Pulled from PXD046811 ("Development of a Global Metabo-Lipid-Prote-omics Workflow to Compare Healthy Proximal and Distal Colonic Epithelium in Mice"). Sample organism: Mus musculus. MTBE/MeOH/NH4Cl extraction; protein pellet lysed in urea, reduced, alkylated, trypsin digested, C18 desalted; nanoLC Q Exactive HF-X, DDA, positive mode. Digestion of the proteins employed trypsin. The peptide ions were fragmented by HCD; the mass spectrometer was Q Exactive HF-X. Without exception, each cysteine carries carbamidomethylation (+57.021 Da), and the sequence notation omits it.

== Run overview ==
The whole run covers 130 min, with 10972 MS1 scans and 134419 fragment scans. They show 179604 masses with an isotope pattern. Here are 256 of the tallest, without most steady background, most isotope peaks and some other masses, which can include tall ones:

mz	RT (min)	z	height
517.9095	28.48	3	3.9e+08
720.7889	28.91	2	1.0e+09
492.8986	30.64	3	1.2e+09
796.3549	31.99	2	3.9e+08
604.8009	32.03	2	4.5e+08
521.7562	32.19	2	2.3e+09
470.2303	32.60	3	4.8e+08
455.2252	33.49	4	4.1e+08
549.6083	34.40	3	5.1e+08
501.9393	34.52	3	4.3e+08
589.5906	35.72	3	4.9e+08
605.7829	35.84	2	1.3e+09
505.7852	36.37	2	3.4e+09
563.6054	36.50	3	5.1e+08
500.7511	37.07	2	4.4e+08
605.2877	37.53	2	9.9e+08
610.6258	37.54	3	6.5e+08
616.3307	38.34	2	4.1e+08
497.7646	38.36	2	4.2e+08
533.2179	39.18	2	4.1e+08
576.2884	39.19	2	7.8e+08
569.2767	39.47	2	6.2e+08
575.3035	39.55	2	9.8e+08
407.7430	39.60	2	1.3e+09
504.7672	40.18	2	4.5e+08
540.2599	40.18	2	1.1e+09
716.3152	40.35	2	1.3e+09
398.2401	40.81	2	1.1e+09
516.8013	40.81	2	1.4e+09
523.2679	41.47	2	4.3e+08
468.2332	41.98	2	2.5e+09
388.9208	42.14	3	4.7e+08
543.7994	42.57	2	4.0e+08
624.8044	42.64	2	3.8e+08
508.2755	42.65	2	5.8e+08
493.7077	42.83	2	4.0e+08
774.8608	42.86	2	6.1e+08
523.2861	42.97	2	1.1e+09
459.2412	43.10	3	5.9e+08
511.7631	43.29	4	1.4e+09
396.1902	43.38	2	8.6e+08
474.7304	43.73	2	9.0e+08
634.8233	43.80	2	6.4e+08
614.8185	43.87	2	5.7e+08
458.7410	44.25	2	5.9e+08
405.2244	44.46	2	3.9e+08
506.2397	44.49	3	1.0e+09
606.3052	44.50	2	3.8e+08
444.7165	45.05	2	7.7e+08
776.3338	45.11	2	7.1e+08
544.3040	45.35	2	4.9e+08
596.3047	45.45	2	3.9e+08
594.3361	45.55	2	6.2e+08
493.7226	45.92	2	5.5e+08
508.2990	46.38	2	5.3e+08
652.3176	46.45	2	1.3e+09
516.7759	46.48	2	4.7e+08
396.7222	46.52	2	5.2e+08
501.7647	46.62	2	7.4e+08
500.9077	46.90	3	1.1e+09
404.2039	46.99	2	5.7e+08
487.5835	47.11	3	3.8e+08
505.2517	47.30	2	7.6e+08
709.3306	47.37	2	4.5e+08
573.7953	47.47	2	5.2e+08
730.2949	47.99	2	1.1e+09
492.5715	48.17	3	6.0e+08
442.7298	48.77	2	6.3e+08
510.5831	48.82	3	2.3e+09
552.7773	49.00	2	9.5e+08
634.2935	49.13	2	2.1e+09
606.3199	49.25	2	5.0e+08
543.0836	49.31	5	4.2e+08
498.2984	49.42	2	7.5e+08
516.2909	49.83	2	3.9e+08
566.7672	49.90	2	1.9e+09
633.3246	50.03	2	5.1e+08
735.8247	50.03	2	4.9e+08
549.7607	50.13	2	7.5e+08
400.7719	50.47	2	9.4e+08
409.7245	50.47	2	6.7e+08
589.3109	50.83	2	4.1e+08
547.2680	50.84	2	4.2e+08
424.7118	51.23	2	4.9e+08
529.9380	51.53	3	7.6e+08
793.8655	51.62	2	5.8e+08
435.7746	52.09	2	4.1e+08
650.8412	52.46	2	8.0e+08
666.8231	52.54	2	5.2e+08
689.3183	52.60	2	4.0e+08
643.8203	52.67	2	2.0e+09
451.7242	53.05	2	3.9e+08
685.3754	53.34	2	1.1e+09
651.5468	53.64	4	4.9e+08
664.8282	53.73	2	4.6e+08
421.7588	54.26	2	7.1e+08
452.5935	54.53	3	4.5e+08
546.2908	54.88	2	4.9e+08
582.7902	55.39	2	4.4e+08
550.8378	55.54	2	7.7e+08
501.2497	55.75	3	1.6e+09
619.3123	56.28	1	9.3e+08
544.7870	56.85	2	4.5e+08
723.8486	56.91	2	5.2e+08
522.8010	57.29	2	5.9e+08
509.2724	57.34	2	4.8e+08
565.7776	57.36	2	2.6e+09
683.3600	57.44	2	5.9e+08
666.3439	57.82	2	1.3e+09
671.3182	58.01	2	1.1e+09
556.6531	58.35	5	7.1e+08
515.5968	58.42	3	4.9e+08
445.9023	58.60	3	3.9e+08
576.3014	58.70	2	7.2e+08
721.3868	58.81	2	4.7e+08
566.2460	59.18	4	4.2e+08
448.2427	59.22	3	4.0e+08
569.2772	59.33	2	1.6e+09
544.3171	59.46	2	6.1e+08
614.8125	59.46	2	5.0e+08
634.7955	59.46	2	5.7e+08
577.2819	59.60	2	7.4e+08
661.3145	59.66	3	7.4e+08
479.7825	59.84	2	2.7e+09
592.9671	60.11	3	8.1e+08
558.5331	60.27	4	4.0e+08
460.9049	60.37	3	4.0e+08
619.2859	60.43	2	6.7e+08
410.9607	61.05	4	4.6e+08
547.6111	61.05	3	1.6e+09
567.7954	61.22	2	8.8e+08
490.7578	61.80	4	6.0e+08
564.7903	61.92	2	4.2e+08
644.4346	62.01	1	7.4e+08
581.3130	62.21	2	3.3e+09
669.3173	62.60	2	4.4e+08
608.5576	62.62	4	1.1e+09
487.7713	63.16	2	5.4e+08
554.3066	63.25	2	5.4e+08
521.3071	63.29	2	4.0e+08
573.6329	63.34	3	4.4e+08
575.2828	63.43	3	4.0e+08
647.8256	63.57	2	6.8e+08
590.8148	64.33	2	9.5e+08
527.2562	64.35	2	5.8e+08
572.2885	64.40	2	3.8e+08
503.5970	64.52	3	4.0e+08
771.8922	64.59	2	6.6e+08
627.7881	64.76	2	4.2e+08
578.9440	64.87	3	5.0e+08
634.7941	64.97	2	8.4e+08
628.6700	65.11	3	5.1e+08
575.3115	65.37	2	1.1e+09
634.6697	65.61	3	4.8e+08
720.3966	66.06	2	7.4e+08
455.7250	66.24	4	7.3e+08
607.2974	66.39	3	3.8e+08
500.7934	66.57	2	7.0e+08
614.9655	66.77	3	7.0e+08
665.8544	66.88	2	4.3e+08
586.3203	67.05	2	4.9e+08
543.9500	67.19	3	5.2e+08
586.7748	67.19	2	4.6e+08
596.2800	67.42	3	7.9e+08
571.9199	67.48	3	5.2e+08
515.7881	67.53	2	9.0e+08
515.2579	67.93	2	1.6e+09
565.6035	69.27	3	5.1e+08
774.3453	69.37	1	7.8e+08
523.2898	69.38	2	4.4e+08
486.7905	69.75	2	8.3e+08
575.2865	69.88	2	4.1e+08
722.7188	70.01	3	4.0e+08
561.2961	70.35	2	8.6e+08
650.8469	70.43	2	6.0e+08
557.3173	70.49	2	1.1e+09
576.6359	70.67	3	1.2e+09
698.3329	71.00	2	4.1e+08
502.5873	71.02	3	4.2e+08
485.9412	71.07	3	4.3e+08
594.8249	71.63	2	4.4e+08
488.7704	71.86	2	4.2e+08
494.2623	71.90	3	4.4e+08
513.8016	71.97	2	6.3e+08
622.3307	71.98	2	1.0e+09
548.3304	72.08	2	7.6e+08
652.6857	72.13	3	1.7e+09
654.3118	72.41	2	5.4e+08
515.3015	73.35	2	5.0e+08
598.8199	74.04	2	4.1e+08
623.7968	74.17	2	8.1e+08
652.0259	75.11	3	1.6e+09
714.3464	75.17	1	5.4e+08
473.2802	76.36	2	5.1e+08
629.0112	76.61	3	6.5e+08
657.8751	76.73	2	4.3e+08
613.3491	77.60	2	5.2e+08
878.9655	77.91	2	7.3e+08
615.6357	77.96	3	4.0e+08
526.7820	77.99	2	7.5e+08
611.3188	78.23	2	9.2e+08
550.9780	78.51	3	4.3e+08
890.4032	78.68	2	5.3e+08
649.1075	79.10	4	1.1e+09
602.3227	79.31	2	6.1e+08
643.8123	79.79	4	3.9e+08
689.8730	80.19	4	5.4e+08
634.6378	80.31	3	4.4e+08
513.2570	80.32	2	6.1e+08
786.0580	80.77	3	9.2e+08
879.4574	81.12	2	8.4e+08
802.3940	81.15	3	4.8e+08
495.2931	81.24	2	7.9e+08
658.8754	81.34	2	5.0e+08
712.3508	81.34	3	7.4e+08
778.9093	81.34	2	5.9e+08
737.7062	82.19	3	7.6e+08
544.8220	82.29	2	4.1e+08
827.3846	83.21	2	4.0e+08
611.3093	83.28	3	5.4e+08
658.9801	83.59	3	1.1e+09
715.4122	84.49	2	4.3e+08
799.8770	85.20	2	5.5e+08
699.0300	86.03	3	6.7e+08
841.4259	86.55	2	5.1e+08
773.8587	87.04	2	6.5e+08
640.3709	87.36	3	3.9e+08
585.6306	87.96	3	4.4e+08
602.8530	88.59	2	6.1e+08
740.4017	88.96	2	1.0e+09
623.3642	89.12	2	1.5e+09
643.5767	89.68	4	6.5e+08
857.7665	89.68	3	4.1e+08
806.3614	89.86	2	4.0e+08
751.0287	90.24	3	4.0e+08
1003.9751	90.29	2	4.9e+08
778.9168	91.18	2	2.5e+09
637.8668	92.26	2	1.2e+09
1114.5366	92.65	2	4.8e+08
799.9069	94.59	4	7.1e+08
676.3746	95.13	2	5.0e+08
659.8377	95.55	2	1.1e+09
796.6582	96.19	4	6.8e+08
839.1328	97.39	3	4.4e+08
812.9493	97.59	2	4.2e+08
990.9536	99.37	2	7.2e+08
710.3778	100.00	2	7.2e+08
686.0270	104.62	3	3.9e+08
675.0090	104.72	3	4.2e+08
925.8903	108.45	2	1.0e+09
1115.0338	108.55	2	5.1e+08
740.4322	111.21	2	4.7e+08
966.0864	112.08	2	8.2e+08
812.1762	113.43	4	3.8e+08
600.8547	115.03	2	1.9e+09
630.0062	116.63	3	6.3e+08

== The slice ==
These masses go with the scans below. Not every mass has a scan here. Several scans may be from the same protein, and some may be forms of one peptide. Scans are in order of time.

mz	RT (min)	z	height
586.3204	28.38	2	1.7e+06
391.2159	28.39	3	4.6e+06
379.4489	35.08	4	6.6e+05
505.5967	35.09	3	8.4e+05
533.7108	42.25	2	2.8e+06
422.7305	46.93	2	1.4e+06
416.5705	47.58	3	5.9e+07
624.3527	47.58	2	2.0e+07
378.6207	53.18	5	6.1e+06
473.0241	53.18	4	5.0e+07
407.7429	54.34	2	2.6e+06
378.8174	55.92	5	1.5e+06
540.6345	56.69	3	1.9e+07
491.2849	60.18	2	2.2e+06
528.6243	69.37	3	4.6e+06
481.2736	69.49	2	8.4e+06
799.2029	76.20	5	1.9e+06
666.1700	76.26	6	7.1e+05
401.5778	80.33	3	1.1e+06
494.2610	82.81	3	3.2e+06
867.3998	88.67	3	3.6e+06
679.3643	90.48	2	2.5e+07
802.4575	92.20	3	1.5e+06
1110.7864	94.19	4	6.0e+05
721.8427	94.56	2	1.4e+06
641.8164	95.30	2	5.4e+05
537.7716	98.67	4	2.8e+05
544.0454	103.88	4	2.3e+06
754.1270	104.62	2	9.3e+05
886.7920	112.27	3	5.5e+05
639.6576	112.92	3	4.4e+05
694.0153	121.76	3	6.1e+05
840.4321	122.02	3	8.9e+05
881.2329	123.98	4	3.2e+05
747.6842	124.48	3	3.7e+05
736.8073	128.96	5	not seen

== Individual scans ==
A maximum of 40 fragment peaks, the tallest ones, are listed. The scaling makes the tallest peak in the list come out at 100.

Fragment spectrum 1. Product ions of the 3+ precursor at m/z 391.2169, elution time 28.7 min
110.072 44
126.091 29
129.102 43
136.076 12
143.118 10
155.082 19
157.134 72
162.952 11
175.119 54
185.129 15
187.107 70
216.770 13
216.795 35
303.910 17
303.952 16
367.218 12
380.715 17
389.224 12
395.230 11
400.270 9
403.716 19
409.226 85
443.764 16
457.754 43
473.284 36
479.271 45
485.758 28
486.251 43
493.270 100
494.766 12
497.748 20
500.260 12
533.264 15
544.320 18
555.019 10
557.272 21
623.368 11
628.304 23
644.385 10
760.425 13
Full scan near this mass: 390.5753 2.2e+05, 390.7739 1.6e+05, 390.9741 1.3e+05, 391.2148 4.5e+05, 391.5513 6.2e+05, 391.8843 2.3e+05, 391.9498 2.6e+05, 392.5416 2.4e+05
Identified fragments:
  187.107 y2 +PA
  185.129 b2 +AL
  623.368 b6
  760.425 b7 +H
  380.715 b7++
  409.226 b8++ +G
  457.754 b9++ +P
  493.270 b10++ +A
  157.134 a2
  155.082 PG internal
  110.072 imm(H)
Best match: ALRPGQHGPAPA (near certain, 99%)
Protein: 11-beta-hydroxysteroid dehydrogenase type 2 (Hsd11b2, P51661)

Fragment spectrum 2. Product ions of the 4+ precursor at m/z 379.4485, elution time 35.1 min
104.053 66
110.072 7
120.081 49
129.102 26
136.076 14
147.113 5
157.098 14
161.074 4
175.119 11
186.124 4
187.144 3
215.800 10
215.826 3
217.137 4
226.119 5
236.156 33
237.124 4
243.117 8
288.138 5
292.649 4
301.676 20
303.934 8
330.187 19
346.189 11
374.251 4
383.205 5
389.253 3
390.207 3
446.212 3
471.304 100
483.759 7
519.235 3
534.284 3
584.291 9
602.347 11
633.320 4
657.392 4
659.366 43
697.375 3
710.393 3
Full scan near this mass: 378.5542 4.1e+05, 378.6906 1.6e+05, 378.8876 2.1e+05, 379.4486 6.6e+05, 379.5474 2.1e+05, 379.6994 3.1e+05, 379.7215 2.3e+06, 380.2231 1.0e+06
Identified fragments:
  175.119 y1 +R
  390.207 y3 +NT
  584.291 y5 +GH
  292.649 y5++
  697.375 y6 +L
  483.759 y9++ +PAT
  534.284 y10++ +T
  110.072 imm(H)
  120.081 imm(F)
Best match: FDGKTPATLGHNTR (very likely, 90%)
Protein: UDP-glucuronosyltransferase 2B17 (Ugt2b17, P17717)

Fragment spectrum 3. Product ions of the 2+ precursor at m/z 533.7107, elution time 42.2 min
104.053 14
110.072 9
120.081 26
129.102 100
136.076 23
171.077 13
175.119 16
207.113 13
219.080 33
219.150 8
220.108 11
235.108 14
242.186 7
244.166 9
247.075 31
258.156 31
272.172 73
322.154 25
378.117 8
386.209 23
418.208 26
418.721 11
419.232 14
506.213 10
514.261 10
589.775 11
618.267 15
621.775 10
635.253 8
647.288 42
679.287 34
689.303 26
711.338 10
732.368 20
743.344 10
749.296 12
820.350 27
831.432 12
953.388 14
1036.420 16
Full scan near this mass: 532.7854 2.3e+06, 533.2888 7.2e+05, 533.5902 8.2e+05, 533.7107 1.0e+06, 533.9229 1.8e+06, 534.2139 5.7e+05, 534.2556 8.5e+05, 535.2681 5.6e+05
Identified fragments: none made
Best match: unassigned

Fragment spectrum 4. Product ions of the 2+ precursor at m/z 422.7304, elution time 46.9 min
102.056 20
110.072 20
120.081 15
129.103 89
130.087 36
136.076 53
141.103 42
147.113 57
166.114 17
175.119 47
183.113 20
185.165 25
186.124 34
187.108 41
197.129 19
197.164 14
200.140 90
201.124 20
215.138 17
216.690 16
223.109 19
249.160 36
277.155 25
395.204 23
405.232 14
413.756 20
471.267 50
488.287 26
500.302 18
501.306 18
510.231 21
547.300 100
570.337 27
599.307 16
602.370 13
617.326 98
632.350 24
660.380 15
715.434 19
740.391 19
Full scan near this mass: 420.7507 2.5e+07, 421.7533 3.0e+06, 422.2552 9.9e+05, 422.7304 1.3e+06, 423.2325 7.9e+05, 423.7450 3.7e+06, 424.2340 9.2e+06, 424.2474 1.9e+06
Identified fragments:
  175.119 y1 +R
  488.287 y4 +ELA
  617.326 y5 +E
  599.307 b5
  200.140 a2
  102.056 imm(E)
Best match: NIEELAR (very likely, 95%)
Protein: Vacuolar protein sorting-associated protein 37A (Vps37a, Q8CHS8) (or a close relative)

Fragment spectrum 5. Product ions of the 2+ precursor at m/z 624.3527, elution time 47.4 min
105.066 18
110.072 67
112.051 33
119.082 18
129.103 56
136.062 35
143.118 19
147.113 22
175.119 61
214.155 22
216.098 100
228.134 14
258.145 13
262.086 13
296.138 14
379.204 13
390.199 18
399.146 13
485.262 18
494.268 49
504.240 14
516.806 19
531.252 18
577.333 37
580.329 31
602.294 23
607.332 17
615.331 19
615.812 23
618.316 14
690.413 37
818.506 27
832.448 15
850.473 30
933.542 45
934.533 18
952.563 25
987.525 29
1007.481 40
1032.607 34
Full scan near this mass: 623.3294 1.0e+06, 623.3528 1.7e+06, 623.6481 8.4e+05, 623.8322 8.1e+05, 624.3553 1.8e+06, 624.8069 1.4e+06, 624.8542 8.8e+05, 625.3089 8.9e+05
Identified fragments:
  175.119 y1 +R
  577.333 y5
  690.413 y6 +L
  818.506 y7 +K
  933.542 y8 +D
  1032.607 y9 +V
  516.806 y9++
  216.098 b2 +SQ
  485.262 b9-NH3++
Best match: SQVDKLTLTSR (near certain, 99%)
Protein: Ornithine aminotransferase, mitochondrial (Oat, P29758)
Apparently also in the isolation window: TCHSFIINEK, 2+, precursor 624.81. Ions: y1 147.113, b2 262.086, y3 390.199, b3 399.146, y7 850.473, y8 987.525

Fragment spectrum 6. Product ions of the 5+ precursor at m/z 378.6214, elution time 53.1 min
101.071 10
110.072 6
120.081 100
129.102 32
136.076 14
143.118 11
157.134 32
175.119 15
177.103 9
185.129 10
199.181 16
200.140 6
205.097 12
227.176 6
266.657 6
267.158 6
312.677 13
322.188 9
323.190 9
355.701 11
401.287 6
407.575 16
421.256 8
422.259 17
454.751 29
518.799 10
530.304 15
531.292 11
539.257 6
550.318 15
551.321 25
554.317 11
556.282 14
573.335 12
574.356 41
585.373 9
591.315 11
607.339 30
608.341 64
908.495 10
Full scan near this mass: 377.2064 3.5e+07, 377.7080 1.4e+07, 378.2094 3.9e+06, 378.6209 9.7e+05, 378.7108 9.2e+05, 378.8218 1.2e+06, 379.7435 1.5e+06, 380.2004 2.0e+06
Identified fragments:
  175.119 y1 +R
  401.287 y3 +II
  573.335 y5 +GD
  355.701 y6++ +H
  908.495 y8 +PT
  454.751 y8++
  518.799 y9++ +K
  554.317 y10++ +A
  407.575 y11+++ +L
  556.282 b5
  539.257 b5-NH3
  110.072 imm(H)
Best match: LRDNGLLAKPTHGDIIR (near certain, 99%)
Protein: Ornithine aminotransferase, mitochondrial (Oat, P29758)

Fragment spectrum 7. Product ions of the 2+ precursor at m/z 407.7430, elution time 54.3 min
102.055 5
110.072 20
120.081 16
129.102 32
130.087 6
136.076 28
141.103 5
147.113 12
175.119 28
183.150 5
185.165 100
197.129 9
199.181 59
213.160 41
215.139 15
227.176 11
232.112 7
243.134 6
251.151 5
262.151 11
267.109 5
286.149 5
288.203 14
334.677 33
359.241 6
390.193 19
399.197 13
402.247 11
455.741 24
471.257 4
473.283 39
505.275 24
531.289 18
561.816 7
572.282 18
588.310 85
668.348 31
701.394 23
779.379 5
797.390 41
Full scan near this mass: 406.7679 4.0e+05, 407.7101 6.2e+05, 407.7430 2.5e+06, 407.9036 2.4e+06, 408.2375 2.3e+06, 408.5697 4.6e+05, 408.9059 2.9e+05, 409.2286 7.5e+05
Identified fragments:
  175.119 y1 +R
  473.283 y4 +GLQ
  588.310 y5 +D
  701.394 y6 +L
  227.176 b2 +LL
  286.149 y2-NH3
  199.181 a2
Best match: LLDGLQR (toss-up, 50%) or LLDGIQR (toss-up, 50%)
Leucine and isoleucine cannot be told apart here.
Protein: Cysteine sulfinic acid decarboxylase (Csad, Q9DBE0) (or a close relative)
Apparently also in the isolation window: VLVIEHENLR, 3+, precursor 407.90. Ions: b2 213.160, y2 288.203, y3 402.247, y4 531.289, y5 668.348, y6 797.390

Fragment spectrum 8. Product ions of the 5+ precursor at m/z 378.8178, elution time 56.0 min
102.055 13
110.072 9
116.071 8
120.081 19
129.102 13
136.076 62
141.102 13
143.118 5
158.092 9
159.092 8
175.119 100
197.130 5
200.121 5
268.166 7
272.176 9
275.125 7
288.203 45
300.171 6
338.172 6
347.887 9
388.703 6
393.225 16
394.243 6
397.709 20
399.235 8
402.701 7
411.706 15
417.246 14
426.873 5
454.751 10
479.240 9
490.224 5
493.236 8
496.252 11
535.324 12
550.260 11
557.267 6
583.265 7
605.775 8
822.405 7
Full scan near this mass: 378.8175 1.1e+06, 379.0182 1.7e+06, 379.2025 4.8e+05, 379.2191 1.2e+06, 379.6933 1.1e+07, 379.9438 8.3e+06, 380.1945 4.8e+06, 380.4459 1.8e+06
Identified fragments:
  175.119 y1 +R
  288.203 y2 +I
  454.751 y8++
  557.267 b5
  158.092 y1-NH3
  397.709 y7-NH3++
  110.072 imm(H)
Best match: LRDN[Deamidated]GLLAKPTHGDIIR (long shot, 30%)
Protein: Ornithine aminotransferase, mitochondrial (Oat, P29758), if the peptide is right

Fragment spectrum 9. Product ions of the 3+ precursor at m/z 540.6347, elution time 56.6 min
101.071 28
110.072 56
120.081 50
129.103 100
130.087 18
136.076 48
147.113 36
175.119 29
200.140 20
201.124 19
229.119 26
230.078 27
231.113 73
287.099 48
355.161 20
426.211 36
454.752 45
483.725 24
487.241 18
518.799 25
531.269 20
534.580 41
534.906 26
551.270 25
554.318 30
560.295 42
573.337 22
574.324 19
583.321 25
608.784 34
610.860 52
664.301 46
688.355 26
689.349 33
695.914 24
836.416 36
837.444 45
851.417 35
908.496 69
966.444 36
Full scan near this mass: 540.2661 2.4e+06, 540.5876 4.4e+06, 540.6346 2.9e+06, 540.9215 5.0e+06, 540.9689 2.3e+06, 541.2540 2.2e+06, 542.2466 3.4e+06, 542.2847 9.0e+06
Relative to scan 6, this peptide measures about 269.19 Da lighter. The peaks in common include that scan's y1, y5, y8, y8++, y9++ and y10++. Shifted by that mass: scan 6's b5 to 287.099 (b3 here).
Identified fragments:
  175.119 y1 +R
  573.337 y5
  908.496 y8 +PTH
  454.752 y8++
  518.799 y9++ +K
  554.318 y10++ +A
  610.860 y11++ +L
  695.914 y13++ +GL
  230.078 b2 +DN
  287.099 b3 +G
  110.072 imm(H)
Best match: DNGLLAKPTHGDIIR (near certain, 99%)
Protein: Ornithine aminotransferase, mitochondrial (Oat, P29758)

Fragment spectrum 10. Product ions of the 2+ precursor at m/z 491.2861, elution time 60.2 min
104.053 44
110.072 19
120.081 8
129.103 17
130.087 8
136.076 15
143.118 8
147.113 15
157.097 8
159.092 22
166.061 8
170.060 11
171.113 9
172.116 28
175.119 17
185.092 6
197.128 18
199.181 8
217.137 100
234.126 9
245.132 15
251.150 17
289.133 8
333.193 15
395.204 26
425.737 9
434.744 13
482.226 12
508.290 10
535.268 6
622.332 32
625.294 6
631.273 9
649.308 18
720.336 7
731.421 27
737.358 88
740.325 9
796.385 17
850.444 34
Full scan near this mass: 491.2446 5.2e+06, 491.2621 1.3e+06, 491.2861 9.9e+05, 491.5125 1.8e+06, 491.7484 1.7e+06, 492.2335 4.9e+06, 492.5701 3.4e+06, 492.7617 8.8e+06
Identified fragments:
  175.119 y1 +R
  731.421 y6
  434.744 y7++ +H
  251.150 b2 +LH
  395.204 b4 +SG
  508.290 b5 +L
  425.737 y7-H2O++
  110.072 imm(H)
  159.092 imm(W)
Best match: LHSGLWLR (near certain, 99%)
Protein: Large ribosomal subunit protein bL35m (Mrpl35, Q9CQL6)

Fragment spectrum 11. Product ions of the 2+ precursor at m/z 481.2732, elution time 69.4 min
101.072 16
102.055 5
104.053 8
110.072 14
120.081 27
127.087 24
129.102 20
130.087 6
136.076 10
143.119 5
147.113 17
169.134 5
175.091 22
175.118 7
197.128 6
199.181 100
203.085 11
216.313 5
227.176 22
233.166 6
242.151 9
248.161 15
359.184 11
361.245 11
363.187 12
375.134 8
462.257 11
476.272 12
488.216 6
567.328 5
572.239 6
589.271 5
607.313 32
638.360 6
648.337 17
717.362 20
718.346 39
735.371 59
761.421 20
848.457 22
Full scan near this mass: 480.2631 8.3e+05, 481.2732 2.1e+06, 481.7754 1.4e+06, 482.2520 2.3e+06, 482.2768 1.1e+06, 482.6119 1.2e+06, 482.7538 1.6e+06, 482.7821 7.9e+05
Identified fragments:
  147.113 y1 +K
  248.161 y2 +T
  361.245 y3 +L
  476.272 y4 +D
  607.313 y5 +M
  735.371 y6 +Q
  848.457 y7 +L
  227.176 b2 +LL
  129.102 y1-H2O
  130.087 y1-NH3
  717.362 y6-H2O
  718.346 y6-NH3
  359.184 y6-H2O++
  199.181 a2
  242.151 LQ internal
  375.134 QMD internal
  488.216 LQMD internal
  101.072 imm(Q)
  104.053 imm(M)
Best match: LLQMDLTK (near certain, 99%)
Protein: 11-beta-hydroxysteroid dehydrogenase type 2 (Hsd11b2, P51661)
Apparently also in the isolation window: AMLWVSEK, 2+, precursor 482.25. Ions: b2 203.085, y3 363.187, y4 462.257, y5 648.337, y6 761.421

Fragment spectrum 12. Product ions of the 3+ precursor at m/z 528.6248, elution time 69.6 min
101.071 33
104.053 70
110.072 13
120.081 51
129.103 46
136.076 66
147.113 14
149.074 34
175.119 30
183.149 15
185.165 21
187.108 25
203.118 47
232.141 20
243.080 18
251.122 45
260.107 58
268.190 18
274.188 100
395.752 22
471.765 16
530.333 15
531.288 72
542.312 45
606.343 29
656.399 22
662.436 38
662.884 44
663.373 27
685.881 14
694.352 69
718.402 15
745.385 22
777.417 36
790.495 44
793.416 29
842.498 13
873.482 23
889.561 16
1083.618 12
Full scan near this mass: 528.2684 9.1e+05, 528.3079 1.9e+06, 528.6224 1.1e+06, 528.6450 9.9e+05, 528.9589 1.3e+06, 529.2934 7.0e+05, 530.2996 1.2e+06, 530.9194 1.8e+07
Identified fragments:
  175.119 y1 +R
  274.188 y2 +V
  745.385 y6
  873.482 y7 +K
  1083.618 y9 +PI
  542.312 y9++
  606.343 y11++ +GA
  662.884 y12++ +I
  260.107 b2 +MQ
  718.402 y13-NH3++
  243.080 b2-NH3
  101.071 imm(Q)
  104.053 imm(M)
Best match: MQIGAPIKENIDVR (near certain, 99%)
Protein: Polypeptide N-acetylgalactosaminyltransferase 3 (Galnt3, P70419)

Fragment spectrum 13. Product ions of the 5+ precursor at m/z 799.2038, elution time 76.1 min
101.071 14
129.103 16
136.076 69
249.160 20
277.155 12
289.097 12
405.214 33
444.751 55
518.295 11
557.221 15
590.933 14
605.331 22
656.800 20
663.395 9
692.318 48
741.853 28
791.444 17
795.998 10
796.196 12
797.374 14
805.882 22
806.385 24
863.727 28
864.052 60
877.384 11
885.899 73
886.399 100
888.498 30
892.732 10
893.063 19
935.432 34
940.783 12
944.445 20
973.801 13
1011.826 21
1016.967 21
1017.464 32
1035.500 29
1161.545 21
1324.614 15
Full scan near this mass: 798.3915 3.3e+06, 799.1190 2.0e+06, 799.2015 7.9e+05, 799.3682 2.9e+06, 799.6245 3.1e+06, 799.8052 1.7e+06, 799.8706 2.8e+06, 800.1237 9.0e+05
Identified fragments:
  663.395 y6
  791.444 y8 +GA
  888.498 y9 +P
  444.751 y9++
  973.801 b25+++
  1011.826 b26+++ +N
  1035.500 b27+++ +A
  129.103 y1-H2O
  277.155 y2-NH3
  101.071 imm(Q)
  136.076 imm(Y)
Best match: ERPCLQGYYTAAELKPVFDRPPQDSNAPGASGKPFK (toss-up, 60%)
Protein: Polypeptide N-acetylgalactosaminyltransferase 3 (Galnt3, P70419), if the peptide is right
Apparently also in the isolation window: LYQLSPADSGEYVCQVAGSSHPEHEASFK, 4+, precursor 799.12. Ions: b3 405.214, b4 518.295, b5 605.331, y8 944.445, b11 1161.545, b12 1324.614

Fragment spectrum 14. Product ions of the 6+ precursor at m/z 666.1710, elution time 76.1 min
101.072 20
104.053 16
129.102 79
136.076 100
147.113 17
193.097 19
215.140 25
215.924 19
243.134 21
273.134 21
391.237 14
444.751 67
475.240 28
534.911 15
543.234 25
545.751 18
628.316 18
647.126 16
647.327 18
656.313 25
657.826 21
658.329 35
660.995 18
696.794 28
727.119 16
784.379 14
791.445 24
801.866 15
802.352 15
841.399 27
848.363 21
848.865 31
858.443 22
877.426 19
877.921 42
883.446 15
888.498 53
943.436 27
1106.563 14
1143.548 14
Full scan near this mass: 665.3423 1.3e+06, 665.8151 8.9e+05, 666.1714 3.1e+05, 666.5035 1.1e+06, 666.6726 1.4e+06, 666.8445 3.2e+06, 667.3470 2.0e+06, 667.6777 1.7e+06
Identified fragments:
  147.113 y1 +K
  391.237 y3 +PF
  791.445 y8
  888.498 y9 +P
  444.751 y9++
  1106.563 y21++
  543.234 b4
  656.313 b5 +L
  784.379 b6 +Q
  841.399 b7 +G
  129.102 y1-H2O
  101.072 imm(Q)
  136.076 imm(Y)
Best match: ERPCLQGYYTAAELKPVFDRPPQDSNAPGASGKPFK (very likely, 90%)
Protein: Polypeptide N-acetylgalactosaminyltransferase 3 (Galnt3, P70419)

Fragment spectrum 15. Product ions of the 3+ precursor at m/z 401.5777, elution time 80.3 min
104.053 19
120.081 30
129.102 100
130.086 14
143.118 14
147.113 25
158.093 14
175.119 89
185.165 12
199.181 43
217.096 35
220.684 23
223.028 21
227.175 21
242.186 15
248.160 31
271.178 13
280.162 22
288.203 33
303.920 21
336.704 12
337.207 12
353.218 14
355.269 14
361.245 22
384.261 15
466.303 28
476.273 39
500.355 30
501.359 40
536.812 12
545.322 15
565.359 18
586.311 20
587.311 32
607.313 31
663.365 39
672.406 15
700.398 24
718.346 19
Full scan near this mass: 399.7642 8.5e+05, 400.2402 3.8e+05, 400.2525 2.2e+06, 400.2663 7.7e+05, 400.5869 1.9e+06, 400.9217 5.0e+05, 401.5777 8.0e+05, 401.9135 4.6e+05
Relative to scan 11, this peptide measures about 241.18 Da heavier. Recurring here: that scan's y1, y2, y3, y4 and y5.
Identified fragments:
  147.113 y1 +K
  248.160 y2 +T
  361.245 y3 +L
  476.273 y4 +D
  607.313 y5 +M
  545.322 y9++
  242.186 b2 +LK
  355.269 b3 +L
  129.102 y1-H2O
  130.086 y1-NH3
  718.346 y6-NH3
  536.812 y9-NH3++
  104.053 imm(M)
Best match: LKLLQMDLTK (near certain, 99%)
Protein: 11-beta-hydroxysteroid dehydrogenase type 2 (Hsd11b2, P51661)

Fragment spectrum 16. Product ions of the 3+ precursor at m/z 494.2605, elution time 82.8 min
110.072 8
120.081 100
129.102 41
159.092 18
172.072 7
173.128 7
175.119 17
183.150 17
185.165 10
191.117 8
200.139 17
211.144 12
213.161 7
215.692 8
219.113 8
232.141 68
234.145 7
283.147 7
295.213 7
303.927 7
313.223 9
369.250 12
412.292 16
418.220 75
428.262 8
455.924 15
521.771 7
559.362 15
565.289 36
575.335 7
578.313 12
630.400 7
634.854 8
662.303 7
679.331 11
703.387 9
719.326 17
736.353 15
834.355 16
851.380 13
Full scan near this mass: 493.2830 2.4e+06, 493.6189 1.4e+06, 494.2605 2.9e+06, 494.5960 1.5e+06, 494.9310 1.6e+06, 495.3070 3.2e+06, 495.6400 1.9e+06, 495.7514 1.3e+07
Identified fragments:
  175.119 y1 +R
  232.141 y2 +G
  418.220 y3 +W
  565.289 y4 +F
  283.147 y4++
  679.331 y5 +N
  736.353 y6 +G
  851.380 y7 +D
  200.139 b2 +AK
  313.223 b3 +I
  412.292 b4 +V
  559.362 b5 +F
  630.400 b6 +A
  662.303 y5-NH3
  719.326 y6-NH3
  834.355 y7-NH3
  295.213 b3-H2O
  172.072 GN internal
  185.165 IV-CO internal
  191.117 FA-CO internal
  213.161 IV internal
  219.113 FA internal
  120.081 imm(F)
  159.092 imm(W)
Best match: AKIVFADGNFWGR (near certain, 99%)
Protein: Ornithine aminotransferase, mitochondrial (Oat, P29758)

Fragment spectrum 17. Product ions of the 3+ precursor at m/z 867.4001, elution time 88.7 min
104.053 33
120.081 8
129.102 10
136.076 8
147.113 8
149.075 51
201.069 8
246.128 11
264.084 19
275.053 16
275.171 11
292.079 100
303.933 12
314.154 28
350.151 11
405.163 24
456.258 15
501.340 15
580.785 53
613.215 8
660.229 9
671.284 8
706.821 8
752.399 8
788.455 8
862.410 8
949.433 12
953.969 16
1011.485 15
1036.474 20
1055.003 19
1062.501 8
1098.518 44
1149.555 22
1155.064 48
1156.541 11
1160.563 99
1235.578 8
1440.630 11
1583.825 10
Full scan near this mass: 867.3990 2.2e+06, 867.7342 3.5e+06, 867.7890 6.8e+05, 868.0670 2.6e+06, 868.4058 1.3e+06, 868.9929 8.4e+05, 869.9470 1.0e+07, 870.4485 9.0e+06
Identified fragments:
  147.113 y1 +K
  275.171 y2 +Q
  501.340 y4 +LL
  788.455 y7 +ATD
  1160.563 y10 +PCD
  580.785 y10++
  1583.825 y14
  953.969 y17++ +GEH
  1011.485 y18++ +N[Deamidated]
  1055.003 y19++ +S
  1098.518 y20++ +S
  1155.064 y21++ +L
  292.079 b2 +MC
  405.163 b3 +L
  671.284 b12++
  1440.630 b13 +V
  129.102 y1-H2O
  264.084 a2
  660.229 PCDATD internal
  104.053 imm(M)
Best match: MCLSSN[Deamidated]GEHPNLVPCDATDLLQK (near certain, 98%)
Protein: Polypeptide N-acetylgalactosaminyltransferase 3 (Galnt3, P70419)

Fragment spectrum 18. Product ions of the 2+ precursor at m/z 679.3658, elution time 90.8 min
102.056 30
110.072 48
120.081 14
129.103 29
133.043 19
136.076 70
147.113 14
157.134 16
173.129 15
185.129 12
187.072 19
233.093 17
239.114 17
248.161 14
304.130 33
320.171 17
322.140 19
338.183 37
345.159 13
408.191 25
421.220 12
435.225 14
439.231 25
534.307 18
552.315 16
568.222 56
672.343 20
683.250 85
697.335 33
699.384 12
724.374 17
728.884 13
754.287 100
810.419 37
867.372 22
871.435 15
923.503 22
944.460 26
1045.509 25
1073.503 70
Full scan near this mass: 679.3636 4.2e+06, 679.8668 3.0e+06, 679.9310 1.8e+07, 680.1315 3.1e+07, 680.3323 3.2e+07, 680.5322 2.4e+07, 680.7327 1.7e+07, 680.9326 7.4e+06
Identified fragments:
  147.113 y1 +K
  697.335 y7
  810.419 y8 +I
  923.503 y9 +I
  322.140 b3 +YSA
  435.225 b4 +L
  129.103 y1-H2O
  233.093 b2-H2O
  304.130 b3-H2O
  136.076 imm(Y)
Best match: YSALIIGMAYGAK (very likely, 90%)
Protein: ATP synthase F(0) complex subunit e, mitochondrial (Atp5me, Q06185)
Apparently also in the isolation window: SLHTLFGDKLCAIPNLRENYGELADCCTK, 5+, precursor 679.93. Ions: y2 248.161, b3 338.183, y3 408.191, b4 439.231, b5 552.315, y4 568.222, y5 683.250, b6 699.384, y6 754.287, y7 867.372, b8 871.435

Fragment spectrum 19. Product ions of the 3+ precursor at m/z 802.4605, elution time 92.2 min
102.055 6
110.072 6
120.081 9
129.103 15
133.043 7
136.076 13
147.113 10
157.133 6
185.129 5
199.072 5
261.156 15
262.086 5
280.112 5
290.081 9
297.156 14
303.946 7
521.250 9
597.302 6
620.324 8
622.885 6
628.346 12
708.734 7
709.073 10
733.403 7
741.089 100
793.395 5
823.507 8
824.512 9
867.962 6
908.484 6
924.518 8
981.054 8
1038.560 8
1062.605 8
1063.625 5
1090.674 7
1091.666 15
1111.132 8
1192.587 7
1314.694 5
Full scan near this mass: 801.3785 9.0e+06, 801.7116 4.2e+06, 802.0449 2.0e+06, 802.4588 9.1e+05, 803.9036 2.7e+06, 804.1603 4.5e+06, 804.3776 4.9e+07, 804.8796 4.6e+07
Identified fragments:
  147.113 y1 +K
  261.156 y2 +N
  1062.605 y18++
  708.734 y18+++
  1111.132 y19++ +P
  741.089 y19+++
  185.129 b2 +LA
  129.103 y1-H2O
  157.133 a2
  102.055 imm(E)
  709.073 y18+++ 13C
Best match: LAPPLVIKEDEIRESVEIINK (toss-up, 60%)
Protein: Ornithine aminotransferase, mitochondrial (Oat, P29758), if the peptide is right

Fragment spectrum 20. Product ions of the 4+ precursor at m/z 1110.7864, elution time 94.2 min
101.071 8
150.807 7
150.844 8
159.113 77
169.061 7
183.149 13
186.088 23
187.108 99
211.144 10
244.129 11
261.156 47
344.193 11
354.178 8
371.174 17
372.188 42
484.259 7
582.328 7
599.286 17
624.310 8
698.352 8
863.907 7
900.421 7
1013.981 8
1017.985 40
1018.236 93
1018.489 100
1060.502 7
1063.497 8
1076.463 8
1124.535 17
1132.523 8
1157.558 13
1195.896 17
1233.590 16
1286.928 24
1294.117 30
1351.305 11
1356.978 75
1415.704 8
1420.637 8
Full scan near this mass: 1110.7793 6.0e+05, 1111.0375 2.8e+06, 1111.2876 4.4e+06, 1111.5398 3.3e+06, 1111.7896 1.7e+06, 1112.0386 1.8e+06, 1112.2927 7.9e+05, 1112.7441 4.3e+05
Identified fragments:
  624.310 y5
  900.421 y7 +FE
  1063.497 y8 +Y
  863.907 y15++
  1132.523 y19++
  1294.117 y22++ +PLI
  1124.535 y30+++
  1157.558 y31+++ +V
  1195.896 y32+++ +D
  1233.590 y33+++ +L
  1286.928 y34+++ +C
  1356.978 y36+++ +PL
  187.108 b2 +SV
  244.129 b3 +G
  372.188 b4 +Q
  582.328 b6 +PL
  354.178 b4-H2O
  159.113 a2
  344.193 a4
  183.149 PL-CO internal
  186.088 GQ internal
  211.144 PL internal
  371.174 PLC internal
  484.259 PLCL internal
  599.286 PLCLD internal
  698.352 PLCLDV internal
  101.071 imm(Q)
Best match: SVGQPLCLDVGENNQGGKPLILYTCHGLGGNQYFEYSAQR (very likely, 90%)
Protein: Polypeptide N-acetylgalactosaminyltransferase 3 (Galnt3, P70419)

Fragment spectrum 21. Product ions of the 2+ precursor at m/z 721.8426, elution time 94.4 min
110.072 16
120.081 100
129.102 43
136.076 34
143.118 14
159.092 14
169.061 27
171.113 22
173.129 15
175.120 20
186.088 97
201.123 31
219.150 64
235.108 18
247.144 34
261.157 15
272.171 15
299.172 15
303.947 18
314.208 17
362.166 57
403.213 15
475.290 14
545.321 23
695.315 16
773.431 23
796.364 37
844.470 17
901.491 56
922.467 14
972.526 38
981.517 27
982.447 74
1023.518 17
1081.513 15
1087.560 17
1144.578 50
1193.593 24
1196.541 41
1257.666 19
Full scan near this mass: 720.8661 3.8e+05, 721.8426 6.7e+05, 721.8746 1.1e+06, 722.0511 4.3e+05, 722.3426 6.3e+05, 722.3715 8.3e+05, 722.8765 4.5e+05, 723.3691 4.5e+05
Identified fragments:
  175.120 y1 +R
  272.171 y2 +P
  403.213 y3 +M
  695.315 y5 +YE
  796.364 y6 +T
  982.447 y7 +W
  1081.513 y8 +V
  1196.541 y9 +D
  247.144 b2 +FV
  362.166 b3 +D
  219.150 a2
  120.081 imm(F)
  136.076 imm(Y)
  159.092 imm(W)
Best match: FVDVWTYEMPR (near certain, 99%)
Protein: UDP-glucuronosyltransferase 2B17 (Ugt2b17, P17717)
Apparently also in the isolation window: GQLGDAGALDAIWR, 2+, precursor 721.88. Ions: b2 186.088, b3 299.172, y4 545.321, y6 773.431, y7 844.470, y8 901.491, y9 972.526, y10 1087.560, y11 1144.578, y12 1257.666

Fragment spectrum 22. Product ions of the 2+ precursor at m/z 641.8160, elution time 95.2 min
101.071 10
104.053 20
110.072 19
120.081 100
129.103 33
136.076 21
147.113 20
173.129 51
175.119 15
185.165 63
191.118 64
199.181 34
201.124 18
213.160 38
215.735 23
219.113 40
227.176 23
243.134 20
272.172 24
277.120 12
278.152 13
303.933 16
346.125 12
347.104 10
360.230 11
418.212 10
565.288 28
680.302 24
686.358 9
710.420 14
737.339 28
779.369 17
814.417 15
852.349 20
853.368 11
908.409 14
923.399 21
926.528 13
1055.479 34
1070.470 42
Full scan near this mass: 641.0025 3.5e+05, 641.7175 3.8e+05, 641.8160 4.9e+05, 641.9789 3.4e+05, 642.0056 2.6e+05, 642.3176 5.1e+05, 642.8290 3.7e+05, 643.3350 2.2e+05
Compared with scan 16, the neutral mass is about 198.14 Da lighter. The peaks in common include scan 16's y1, y3 and y4.
Identified fragments:
  175.119 y1 +R
  418.212 y3 +WG
  565.288 y4 +F
  680.302 y5 +N[Deamidated]
  737.339 y6 +G
  852.349 y7 +D
  923.399 y8 +A
  1070.470 y9 +F
  213.160 b2 +IV
  360.230 b3 +F
  185.165 a2
  120.081 imm(F)
Best match: IVFADGN[Deamidated]FWGR (near certain, 98%)
Protein: Ornithine aminotransferase, mitochondrial (Oat, P29758)

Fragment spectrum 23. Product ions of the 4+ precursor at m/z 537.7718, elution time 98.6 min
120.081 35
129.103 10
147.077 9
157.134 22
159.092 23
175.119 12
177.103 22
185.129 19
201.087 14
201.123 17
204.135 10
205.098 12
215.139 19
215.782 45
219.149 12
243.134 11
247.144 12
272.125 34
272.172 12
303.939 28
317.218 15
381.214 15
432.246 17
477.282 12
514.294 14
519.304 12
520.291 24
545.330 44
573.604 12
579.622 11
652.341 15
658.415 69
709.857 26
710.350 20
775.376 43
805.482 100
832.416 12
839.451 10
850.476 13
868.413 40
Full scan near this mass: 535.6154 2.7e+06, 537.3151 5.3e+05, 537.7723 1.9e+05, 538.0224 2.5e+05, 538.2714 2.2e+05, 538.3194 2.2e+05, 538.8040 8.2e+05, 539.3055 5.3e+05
Identified fragments:
  175.119 y1 +R
  652.341 y9++
  709.857 y10++ +D
  775.376 y11++ +M
  868.413 y12++ +W
  185.129 b2 +LA
  157.134 a2
  120.081 imm(F)
  159.092 imm(W)
Best match: LAEVWMDEYKEIFYRR (very likely, 90%)
Protein: Polypeptide N-acetylgalactosaminyltransferase 3 (Galnt3, P70419)

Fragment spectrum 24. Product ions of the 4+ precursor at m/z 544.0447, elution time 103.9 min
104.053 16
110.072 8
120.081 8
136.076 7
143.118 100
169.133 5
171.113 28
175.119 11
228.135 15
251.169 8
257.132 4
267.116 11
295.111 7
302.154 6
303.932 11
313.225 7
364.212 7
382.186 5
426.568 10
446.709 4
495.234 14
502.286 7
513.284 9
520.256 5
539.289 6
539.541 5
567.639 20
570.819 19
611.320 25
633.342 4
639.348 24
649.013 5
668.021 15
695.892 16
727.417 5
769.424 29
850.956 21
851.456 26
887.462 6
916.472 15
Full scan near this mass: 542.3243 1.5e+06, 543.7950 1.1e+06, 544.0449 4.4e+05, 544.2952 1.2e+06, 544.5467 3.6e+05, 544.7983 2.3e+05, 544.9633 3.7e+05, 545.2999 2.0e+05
Identified fragments:
  175.119 y1 +R
  251.169 y4++ +GLR
  727.417 y6 +PE
  364.212 y6++
  502.286 y8++ +YL
  570.819 y9++ +H
  639.348 y10++ +H
  426.568 y10+++
  695.892 y11++ +I
  769.424 y12++ +F
  513.284 y12+++
  850.956 y13++ +Y
  567.639 y13+++
  916.472 y14++ +M
  611.320 y14+++
  649.013 y15+++ +L
  668.021 y16+++ +G
  171.113 b2 +GL
  228.135 b3 +G
  143.118 a2
  539.289 precursor-H2O++++
  539.541 precursor-NH3++++
  267.116 MY-CO internal
  295.111 MY internal
  302.154 GLM internal
  104.053 imm(M)
  110.072 imm(H)
  120.081 imm(F)
  136.076 imm(Y)
  851.456 y13++ 13C
Best match: GLGLMYFIHHYLPEGLRR isolated at M+1 (near certain, 99%)
Protein: 11-beta-hydroxysteroid dehydrogenase type 2 (Hsd11b2, P51661)

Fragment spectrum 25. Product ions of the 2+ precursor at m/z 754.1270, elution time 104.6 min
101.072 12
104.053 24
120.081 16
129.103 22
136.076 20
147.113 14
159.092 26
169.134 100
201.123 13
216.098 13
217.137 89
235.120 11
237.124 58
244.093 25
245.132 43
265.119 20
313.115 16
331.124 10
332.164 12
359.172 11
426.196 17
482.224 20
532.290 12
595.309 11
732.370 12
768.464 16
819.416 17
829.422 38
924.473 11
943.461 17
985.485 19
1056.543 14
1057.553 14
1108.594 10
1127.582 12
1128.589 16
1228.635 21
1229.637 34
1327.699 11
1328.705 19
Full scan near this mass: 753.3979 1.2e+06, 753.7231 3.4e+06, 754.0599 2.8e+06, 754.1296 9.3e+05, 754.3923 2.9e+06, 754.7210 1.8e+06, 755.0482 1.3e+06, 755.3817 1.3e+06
Identified fragments: none made
Best match: unassigned
Some peaks fit a peptide that may have been co-isolated: LMNESLMLVTALNPHIGYDK, 3+, precursor 753.72. Ions: y1 147.113, b2 245.132, b3 359.172, y4 482.224, y5 595.309, y6 732.370, y7 829.422, y8 943.461, y9 1056.543, y10 1127.582, y11 1228.635, y12 1327.699

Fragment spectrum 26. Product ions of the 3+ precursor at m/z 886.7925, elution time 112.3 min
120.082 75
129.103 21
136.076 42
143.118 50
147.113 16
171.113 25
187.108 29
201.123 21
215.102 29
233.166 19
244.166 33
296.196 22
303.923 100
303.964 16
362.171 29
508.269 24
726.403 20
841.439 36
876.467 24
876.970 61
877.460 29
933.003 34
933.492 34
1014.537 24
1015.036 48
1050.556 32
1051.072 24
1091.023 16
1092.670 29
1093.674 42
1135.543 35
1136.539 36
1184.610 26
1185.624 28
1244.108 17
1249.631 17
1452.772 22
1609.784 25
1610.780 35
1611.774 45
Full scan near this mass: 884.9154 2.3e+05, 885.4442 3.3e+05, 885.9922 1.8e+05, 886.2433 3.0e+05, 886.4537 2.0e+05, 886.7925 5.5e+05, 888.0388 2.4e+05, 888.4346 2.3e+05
Identified fragments:
  508.269 y3 +FWR
  1184.610 y9
  726.403 y12++ +GPL
  841.439 y14++ +TQ[Deamidated]
  876.970 y15++ +A
  933.492 y16++ +I
  1015.036 y17++ +Y
  1050.556 y18++ +A
  1244.108 y22++
  171.113 b2 +GI
  143.118 a2
  120.082 imm(F)
  136.076 imm(Y)
  1185.624 y9 13C
Best match: GIDGSQAYIATQ[Deamidated]GPLPHTLLDFWR isolated at M+1 (toss-up, 55%) or GIDGSQAYIATQGPLPHTLLDFWR isolated at M+2 (long shot, 35%)
A deamidated peptide is hard to tell from a heavier isotope of the unmodified one.
Protein: Tyrosine-protein phosphatase non-receptor type 18 (Ptpn18, Q61152)

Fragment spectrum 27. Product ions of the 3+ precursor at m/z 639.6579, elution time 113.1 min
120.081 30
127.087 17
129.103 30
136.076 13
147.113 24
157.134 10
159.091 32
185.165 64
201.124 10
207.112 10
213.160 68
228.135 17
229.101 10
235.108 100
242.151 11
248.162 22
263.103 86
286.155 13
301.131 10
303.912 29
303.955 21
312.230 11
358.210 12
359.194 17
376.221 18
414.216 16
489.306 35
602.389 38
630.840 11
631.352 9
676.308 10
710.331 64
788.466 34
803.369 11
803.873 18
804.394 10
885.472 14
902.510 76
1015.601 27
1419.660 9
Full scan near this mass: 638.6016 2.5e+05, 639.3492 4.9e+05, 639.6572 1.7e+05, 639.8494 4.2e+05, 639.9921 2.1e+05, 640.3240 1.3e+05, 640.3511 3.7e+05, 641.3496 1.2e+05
Identified fragments:
  147.113 y1 +K
  1419.660 y11
  710.331 y11++
  803.369 y12++ +W
  213.160 b2 +VL
  312.230 b3 +V
  129.103 y1-H2O
  185.165 a2
  120.081 imm(F)
  159.091 imm(W)
  803.873 y12++ 13C
Best match: VLVWPMEFSHWMNIK (very likely, 90%)
Protein: UDP-glucuronosyltransferase 2B17 (Ugt2b17, P17717)
Apparently also in the isolation window: DFINWLIQTK, 2+, precursor 639.35. Ions: y2 248.162, b2 263.103, y3 376.221, y4 489.306, y5 602.389, b5 676.308, y6 788.466, y7 902.510, y8 1015.601

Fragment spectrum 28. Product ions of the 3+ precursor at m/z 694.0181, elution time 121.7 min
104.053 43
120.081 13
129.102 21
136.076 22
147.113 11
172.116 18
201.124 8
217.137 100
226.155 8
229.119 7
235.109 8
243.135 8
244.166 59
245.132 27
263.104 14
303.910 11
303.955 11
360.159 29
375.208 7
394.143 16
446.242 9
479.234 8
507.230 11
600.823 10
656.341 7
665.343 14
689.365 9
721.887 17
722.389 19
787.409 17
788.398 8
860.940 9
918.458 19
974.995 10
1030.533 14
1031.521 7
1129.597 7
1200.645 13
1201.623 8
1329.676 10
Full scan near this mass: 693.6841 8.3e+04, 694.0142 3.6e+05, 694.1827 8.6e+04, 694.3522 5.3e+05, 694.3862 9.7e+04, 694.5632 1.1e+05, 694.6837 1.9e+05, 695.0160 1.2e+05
Identified fragments:
  147.113 y1 +K
  244.166 y2 +P
  375.208 y3 +M
  446.242 y4 +A
  689.365 y6 +KD
  1030.533 y9 +NNI
  1129.597 y10 +V
  1200.645 y11 +A
  600.823 y11++
  1329.676 y12 +E
  665.343 y12++
  721.887 y13++ +L
  787.409 y14++ +M
  860.940 y15++ +F
  918.458 y16++ +D
  974.995 y17++ +L
  245.132 b2 +ML
  360.159 b3 +D
  507.230 b4 +F
  129.102 y1-H2O
  226.155 y2-H2O
  656.341 y12-H2O++
  217.137 a2
  479.234 a4
  201.124 LD-CO internal
  229.119 LD internal
  235.109 DF-CO internal
  243.135 LE internal
  263.104 DF internal
  394.143 DFM internal
  104.053 imm(M)
  120.081 imm(F)
  722.389 y13++ 13C
Best match: MLDFMLEAVNNIKDAMPK (near certain, 99%)
Protein: Polypeptide N-acetylgalactosaminyltransferase 3 (Galnt3, P70419)

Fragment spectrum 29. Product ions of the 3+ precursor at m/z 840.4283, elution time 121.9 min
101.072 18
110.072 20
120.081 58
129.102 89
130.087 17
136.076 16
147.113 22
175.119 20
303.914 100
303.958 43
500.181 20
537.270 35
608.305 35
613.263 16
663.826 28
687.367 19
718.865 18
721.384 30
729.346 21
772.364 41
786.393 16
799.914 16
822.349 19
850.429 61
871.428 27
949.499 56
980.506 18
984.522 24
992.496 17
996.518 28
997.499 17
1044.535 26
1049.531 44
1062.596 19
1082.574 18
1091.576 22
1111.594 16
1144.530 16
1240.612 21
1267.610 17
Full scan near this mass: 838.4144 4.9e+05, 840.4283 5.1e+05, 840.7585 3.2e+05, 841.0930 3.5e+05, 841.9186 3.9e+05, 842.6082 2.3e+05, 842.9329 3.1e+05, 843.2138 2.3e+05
Identified fragments: none made
Best match: no confident match

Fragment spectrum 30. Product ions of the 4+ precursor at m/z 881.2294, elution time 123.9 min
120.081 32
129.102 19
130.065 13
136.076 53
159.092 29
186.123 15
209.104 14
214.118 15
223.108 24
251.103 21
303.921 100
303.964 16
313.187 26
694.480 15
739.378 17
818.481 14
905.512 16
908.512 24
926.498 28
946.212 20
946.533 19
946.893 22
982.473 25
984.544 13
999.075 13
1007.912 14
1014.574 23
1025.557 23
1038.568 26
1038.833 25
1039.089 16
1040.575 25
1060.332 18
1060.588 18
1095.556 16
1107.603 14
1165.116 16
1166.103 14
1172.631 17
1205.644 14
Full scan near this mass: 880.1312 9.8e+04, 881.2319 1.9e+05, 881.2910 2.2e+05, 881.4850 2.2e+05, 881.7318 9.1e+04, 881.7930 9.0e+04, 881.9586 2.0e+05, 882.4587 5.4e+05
Identified fragments:
  818.481 y7
  905.512 y8 +S
  1014.574 y19++
  209.104 b2 +AH
  739.378 b8
  982.473 b10 +WG
  1095.556 b11 +L
  129.102 y1-H2O
  120.081 imm(F)
  159.092 imm(W)
Best match: AHTASTGLWGLVNNAGLNIVVADVELSPVATFRK isolated at M+1 (toss-up, 45%) or AHTASTGLWGLVNN[Deamidated]AGLNIVVADVELSPVATFRK (long shot, 10%)
A deamidated peptide is hard to tell from a heavier isotope of the unmodified one.
Protein: 11-beta-hydroxysteroid dehydrogenase type 2 (Hsd11b2, P51661), if the peptide is right

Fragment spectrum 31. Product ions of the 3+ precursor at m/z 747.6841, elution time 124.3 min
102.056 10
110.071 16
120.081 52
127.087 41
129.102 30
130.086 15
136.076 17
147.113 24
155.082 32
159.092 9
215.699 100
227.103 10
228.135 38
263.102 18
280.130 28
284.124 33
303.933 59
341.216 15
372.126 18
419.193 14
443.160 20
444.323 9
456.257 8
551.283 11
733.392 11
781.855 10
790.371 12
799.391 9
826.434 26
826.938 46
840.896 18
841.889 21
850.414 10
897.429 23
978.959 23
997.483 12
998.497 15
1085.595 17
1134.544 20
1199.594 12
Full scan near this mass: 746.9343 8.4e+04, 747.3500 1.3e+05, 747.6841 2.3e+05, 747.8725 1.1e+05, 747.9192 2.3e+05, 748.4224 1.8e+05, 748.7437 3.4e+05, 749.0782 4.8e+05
Identified fragments: none made
Best match: none found

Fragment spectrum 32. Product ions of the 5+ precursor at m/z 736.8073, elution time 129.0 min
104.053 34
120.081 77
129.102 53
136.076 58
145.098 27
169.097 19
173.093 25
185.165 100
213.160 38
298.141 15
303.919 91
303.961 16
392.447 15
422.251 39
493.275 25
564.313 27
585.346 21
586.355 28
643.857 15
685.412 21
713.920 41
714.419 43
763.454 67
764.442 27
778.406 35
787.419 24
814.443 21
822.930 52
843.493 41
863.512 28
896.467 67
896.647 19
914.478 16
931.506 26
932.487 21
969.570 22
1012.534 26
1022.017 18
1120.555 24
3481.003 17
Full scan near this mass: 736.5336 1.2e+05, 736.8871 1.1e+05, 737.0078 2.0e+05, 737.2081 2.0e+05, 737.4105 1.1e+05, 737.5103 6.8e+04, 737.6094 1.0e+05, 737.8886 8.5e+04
Identified fragments:
  586.355 y5
  685.412 y6 +V
  969.570 y9 +GVQ
  585.346 y11++ +SL
  713.920 y14++ +GLS
  763.454 y15++ +V
  863.512 y17++ +SI
  787.419 b14++
  822.930 b15++ +A
  896.467 b16++ +F
  129.102 y1-H2O
  778.406 b14-H2O++
  120.081 imm(F)
  136.076 imm(Y)
  714.419 y14++ 13C
Best match: LKASLDRPFTDLESAFYSIVGLSSLGVQVPDVKK (very likely, 90%)
Protein: Dolichyl-diphosphooligosaccharide--protein glycosyltransferase subunit 2 (Rpn2, Q9DBG6)

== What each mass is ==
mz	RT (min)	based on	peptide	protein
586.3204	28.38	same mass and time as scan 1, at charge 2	ALRPGQHGPAPA	Hsd11b2
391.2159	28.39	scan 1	ALRPGQHGPAPA	Hsd11b2
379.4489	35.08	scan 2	FDGKTPATLGHNTR	Ugt2b17
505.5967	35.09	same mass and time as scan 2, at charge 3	FDGKTPATLGHNTR	Ugt2b17
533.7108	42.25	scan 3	no label	-
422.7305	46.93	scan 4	NIEELAR	Vps37a (or a close relative)
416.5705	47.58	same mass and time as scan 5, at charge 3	SQVDKLTLTSR	Oat
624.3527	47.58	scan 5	SQVDKLTLTSR	Oat
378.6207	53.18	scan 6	LRDNGLLAKPTHGDIIR	Oat
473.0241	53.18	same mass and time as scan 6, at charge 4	LRDNGLLAKPTHGDIIR	Oat
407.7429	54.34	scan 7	LLDGLQR (I or L uncertain)	Csad (or a close relative)
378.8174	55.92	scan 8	LRDN[Deamidated]GLLAKPTHGDIIR (only a guess)	Oat, if the peptide is right
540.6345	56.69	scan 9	DNGLLAKPTHGDIIR	Oat
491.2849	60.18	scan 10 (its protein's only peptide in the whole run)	LHSGLWLR	Mrpl35 (rests on one peptide)
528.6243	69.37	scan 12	MQIGAPIKENIDVR	Galnt3
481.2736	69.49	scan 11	LLQMDLTK	Hsd11b2
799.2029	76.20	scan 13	ERPCLQGYYTAAELKPVFDRPPQDSNAPGASGKPFK (uncertain)	Galnt3, if the peptide is right
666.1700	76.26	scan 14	ERPCLQGYYTAAELKPVFDRPPQDSNAPGASGKPFK	Galnt3
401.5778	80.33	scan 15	LKLLQMDLTK	Hsd11b2
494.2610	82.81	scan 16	AKIVFADGNFWGR	Oat
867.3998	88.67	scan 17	MCLSSN[Deamidated]GEHPNLVPCDATDLLQK	Galnt3
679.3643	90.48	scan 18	YSALIIGMAYGAK	Atp5me
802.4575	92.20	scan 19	LAPPLVIKEDEIRESVEIINK (uncertain)	Oat, if the peptide is right
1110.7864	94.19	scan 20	SVGQPLCLDVGENNQGGKPLILYTCHGLGGNQYFEYSAQR	Galnt3
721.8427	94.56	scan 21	FVDVWTYEMPR	Ugt2b17
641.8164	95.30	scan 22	IVFADGN[Deamidated]FWGR	Oat
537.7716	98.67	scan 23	LAEVWMDEYKEIFYRR	Galnt3
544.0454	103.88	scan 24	GLGLMYFIHHYLPEGLRR isolated at M+1	Hsd11b2
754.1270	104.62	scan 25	no label	-
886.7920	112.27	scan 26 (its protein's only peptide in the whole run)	GIDGSQAYIATQ[Deamidated]GPLPHTLLDFWR isolated at M+1 (uncertain)	Ptpn18 (rests on one peptide)
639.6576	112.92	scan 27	VLVWPMEFSHWMNIK	Ugt2b17
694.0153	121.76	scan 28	MLDFMLEAVNNIKDAMPK	Galnt3
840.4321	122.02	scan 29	no label	-
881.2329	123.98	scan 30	AHTASTGLWGLVNNAGLNIVVADVELSPVATFRK isolated at M+1 (only a guess)	Hsd11b2, if the peptide is right
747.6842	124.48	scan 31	no label	-
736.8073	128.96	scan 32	LKASLDRPFTDLESAFYSIVGLSSLGVQVPDVKK	Rpn2

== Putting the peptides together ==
- Scans 1, 11, 15 and 24: 4 peptides of 11-beta-hydroxysteroid dehydrogenase type 2 (Hsd11b2, P51661). These scans cover residues 132-141, 343-360 and 375-386 of its 386 residues. Scan 30 may belong here too.
- Scans 2, 21 and 27: 3 peptides of UDP-glucuronosyltransferase 2B17 (Ugt2b17, P17717). These scans cover residues 26-40, 93-103 and 340-353 of its 530 residues.
- Scans 5, 6, 9, 16 and 22: 5 peptides of Ornithine aminotransferase, mitochondrial (Oat, P29758). These scans cover residues 103-113, 168-180 and 397-413 of its 439 residues. Scans 8 and 19 may belong here too.
- Scans 12, 14, 17, 20, 23 and 28: 6 peptides of Polypeptide N-acetylgalactosaminyltransferase 3 (Galnt3, P70419). These scans cover residues 62-129, 439-454, 511-550 and 604-626 of its 633 residues. Scan 13 may belong here too.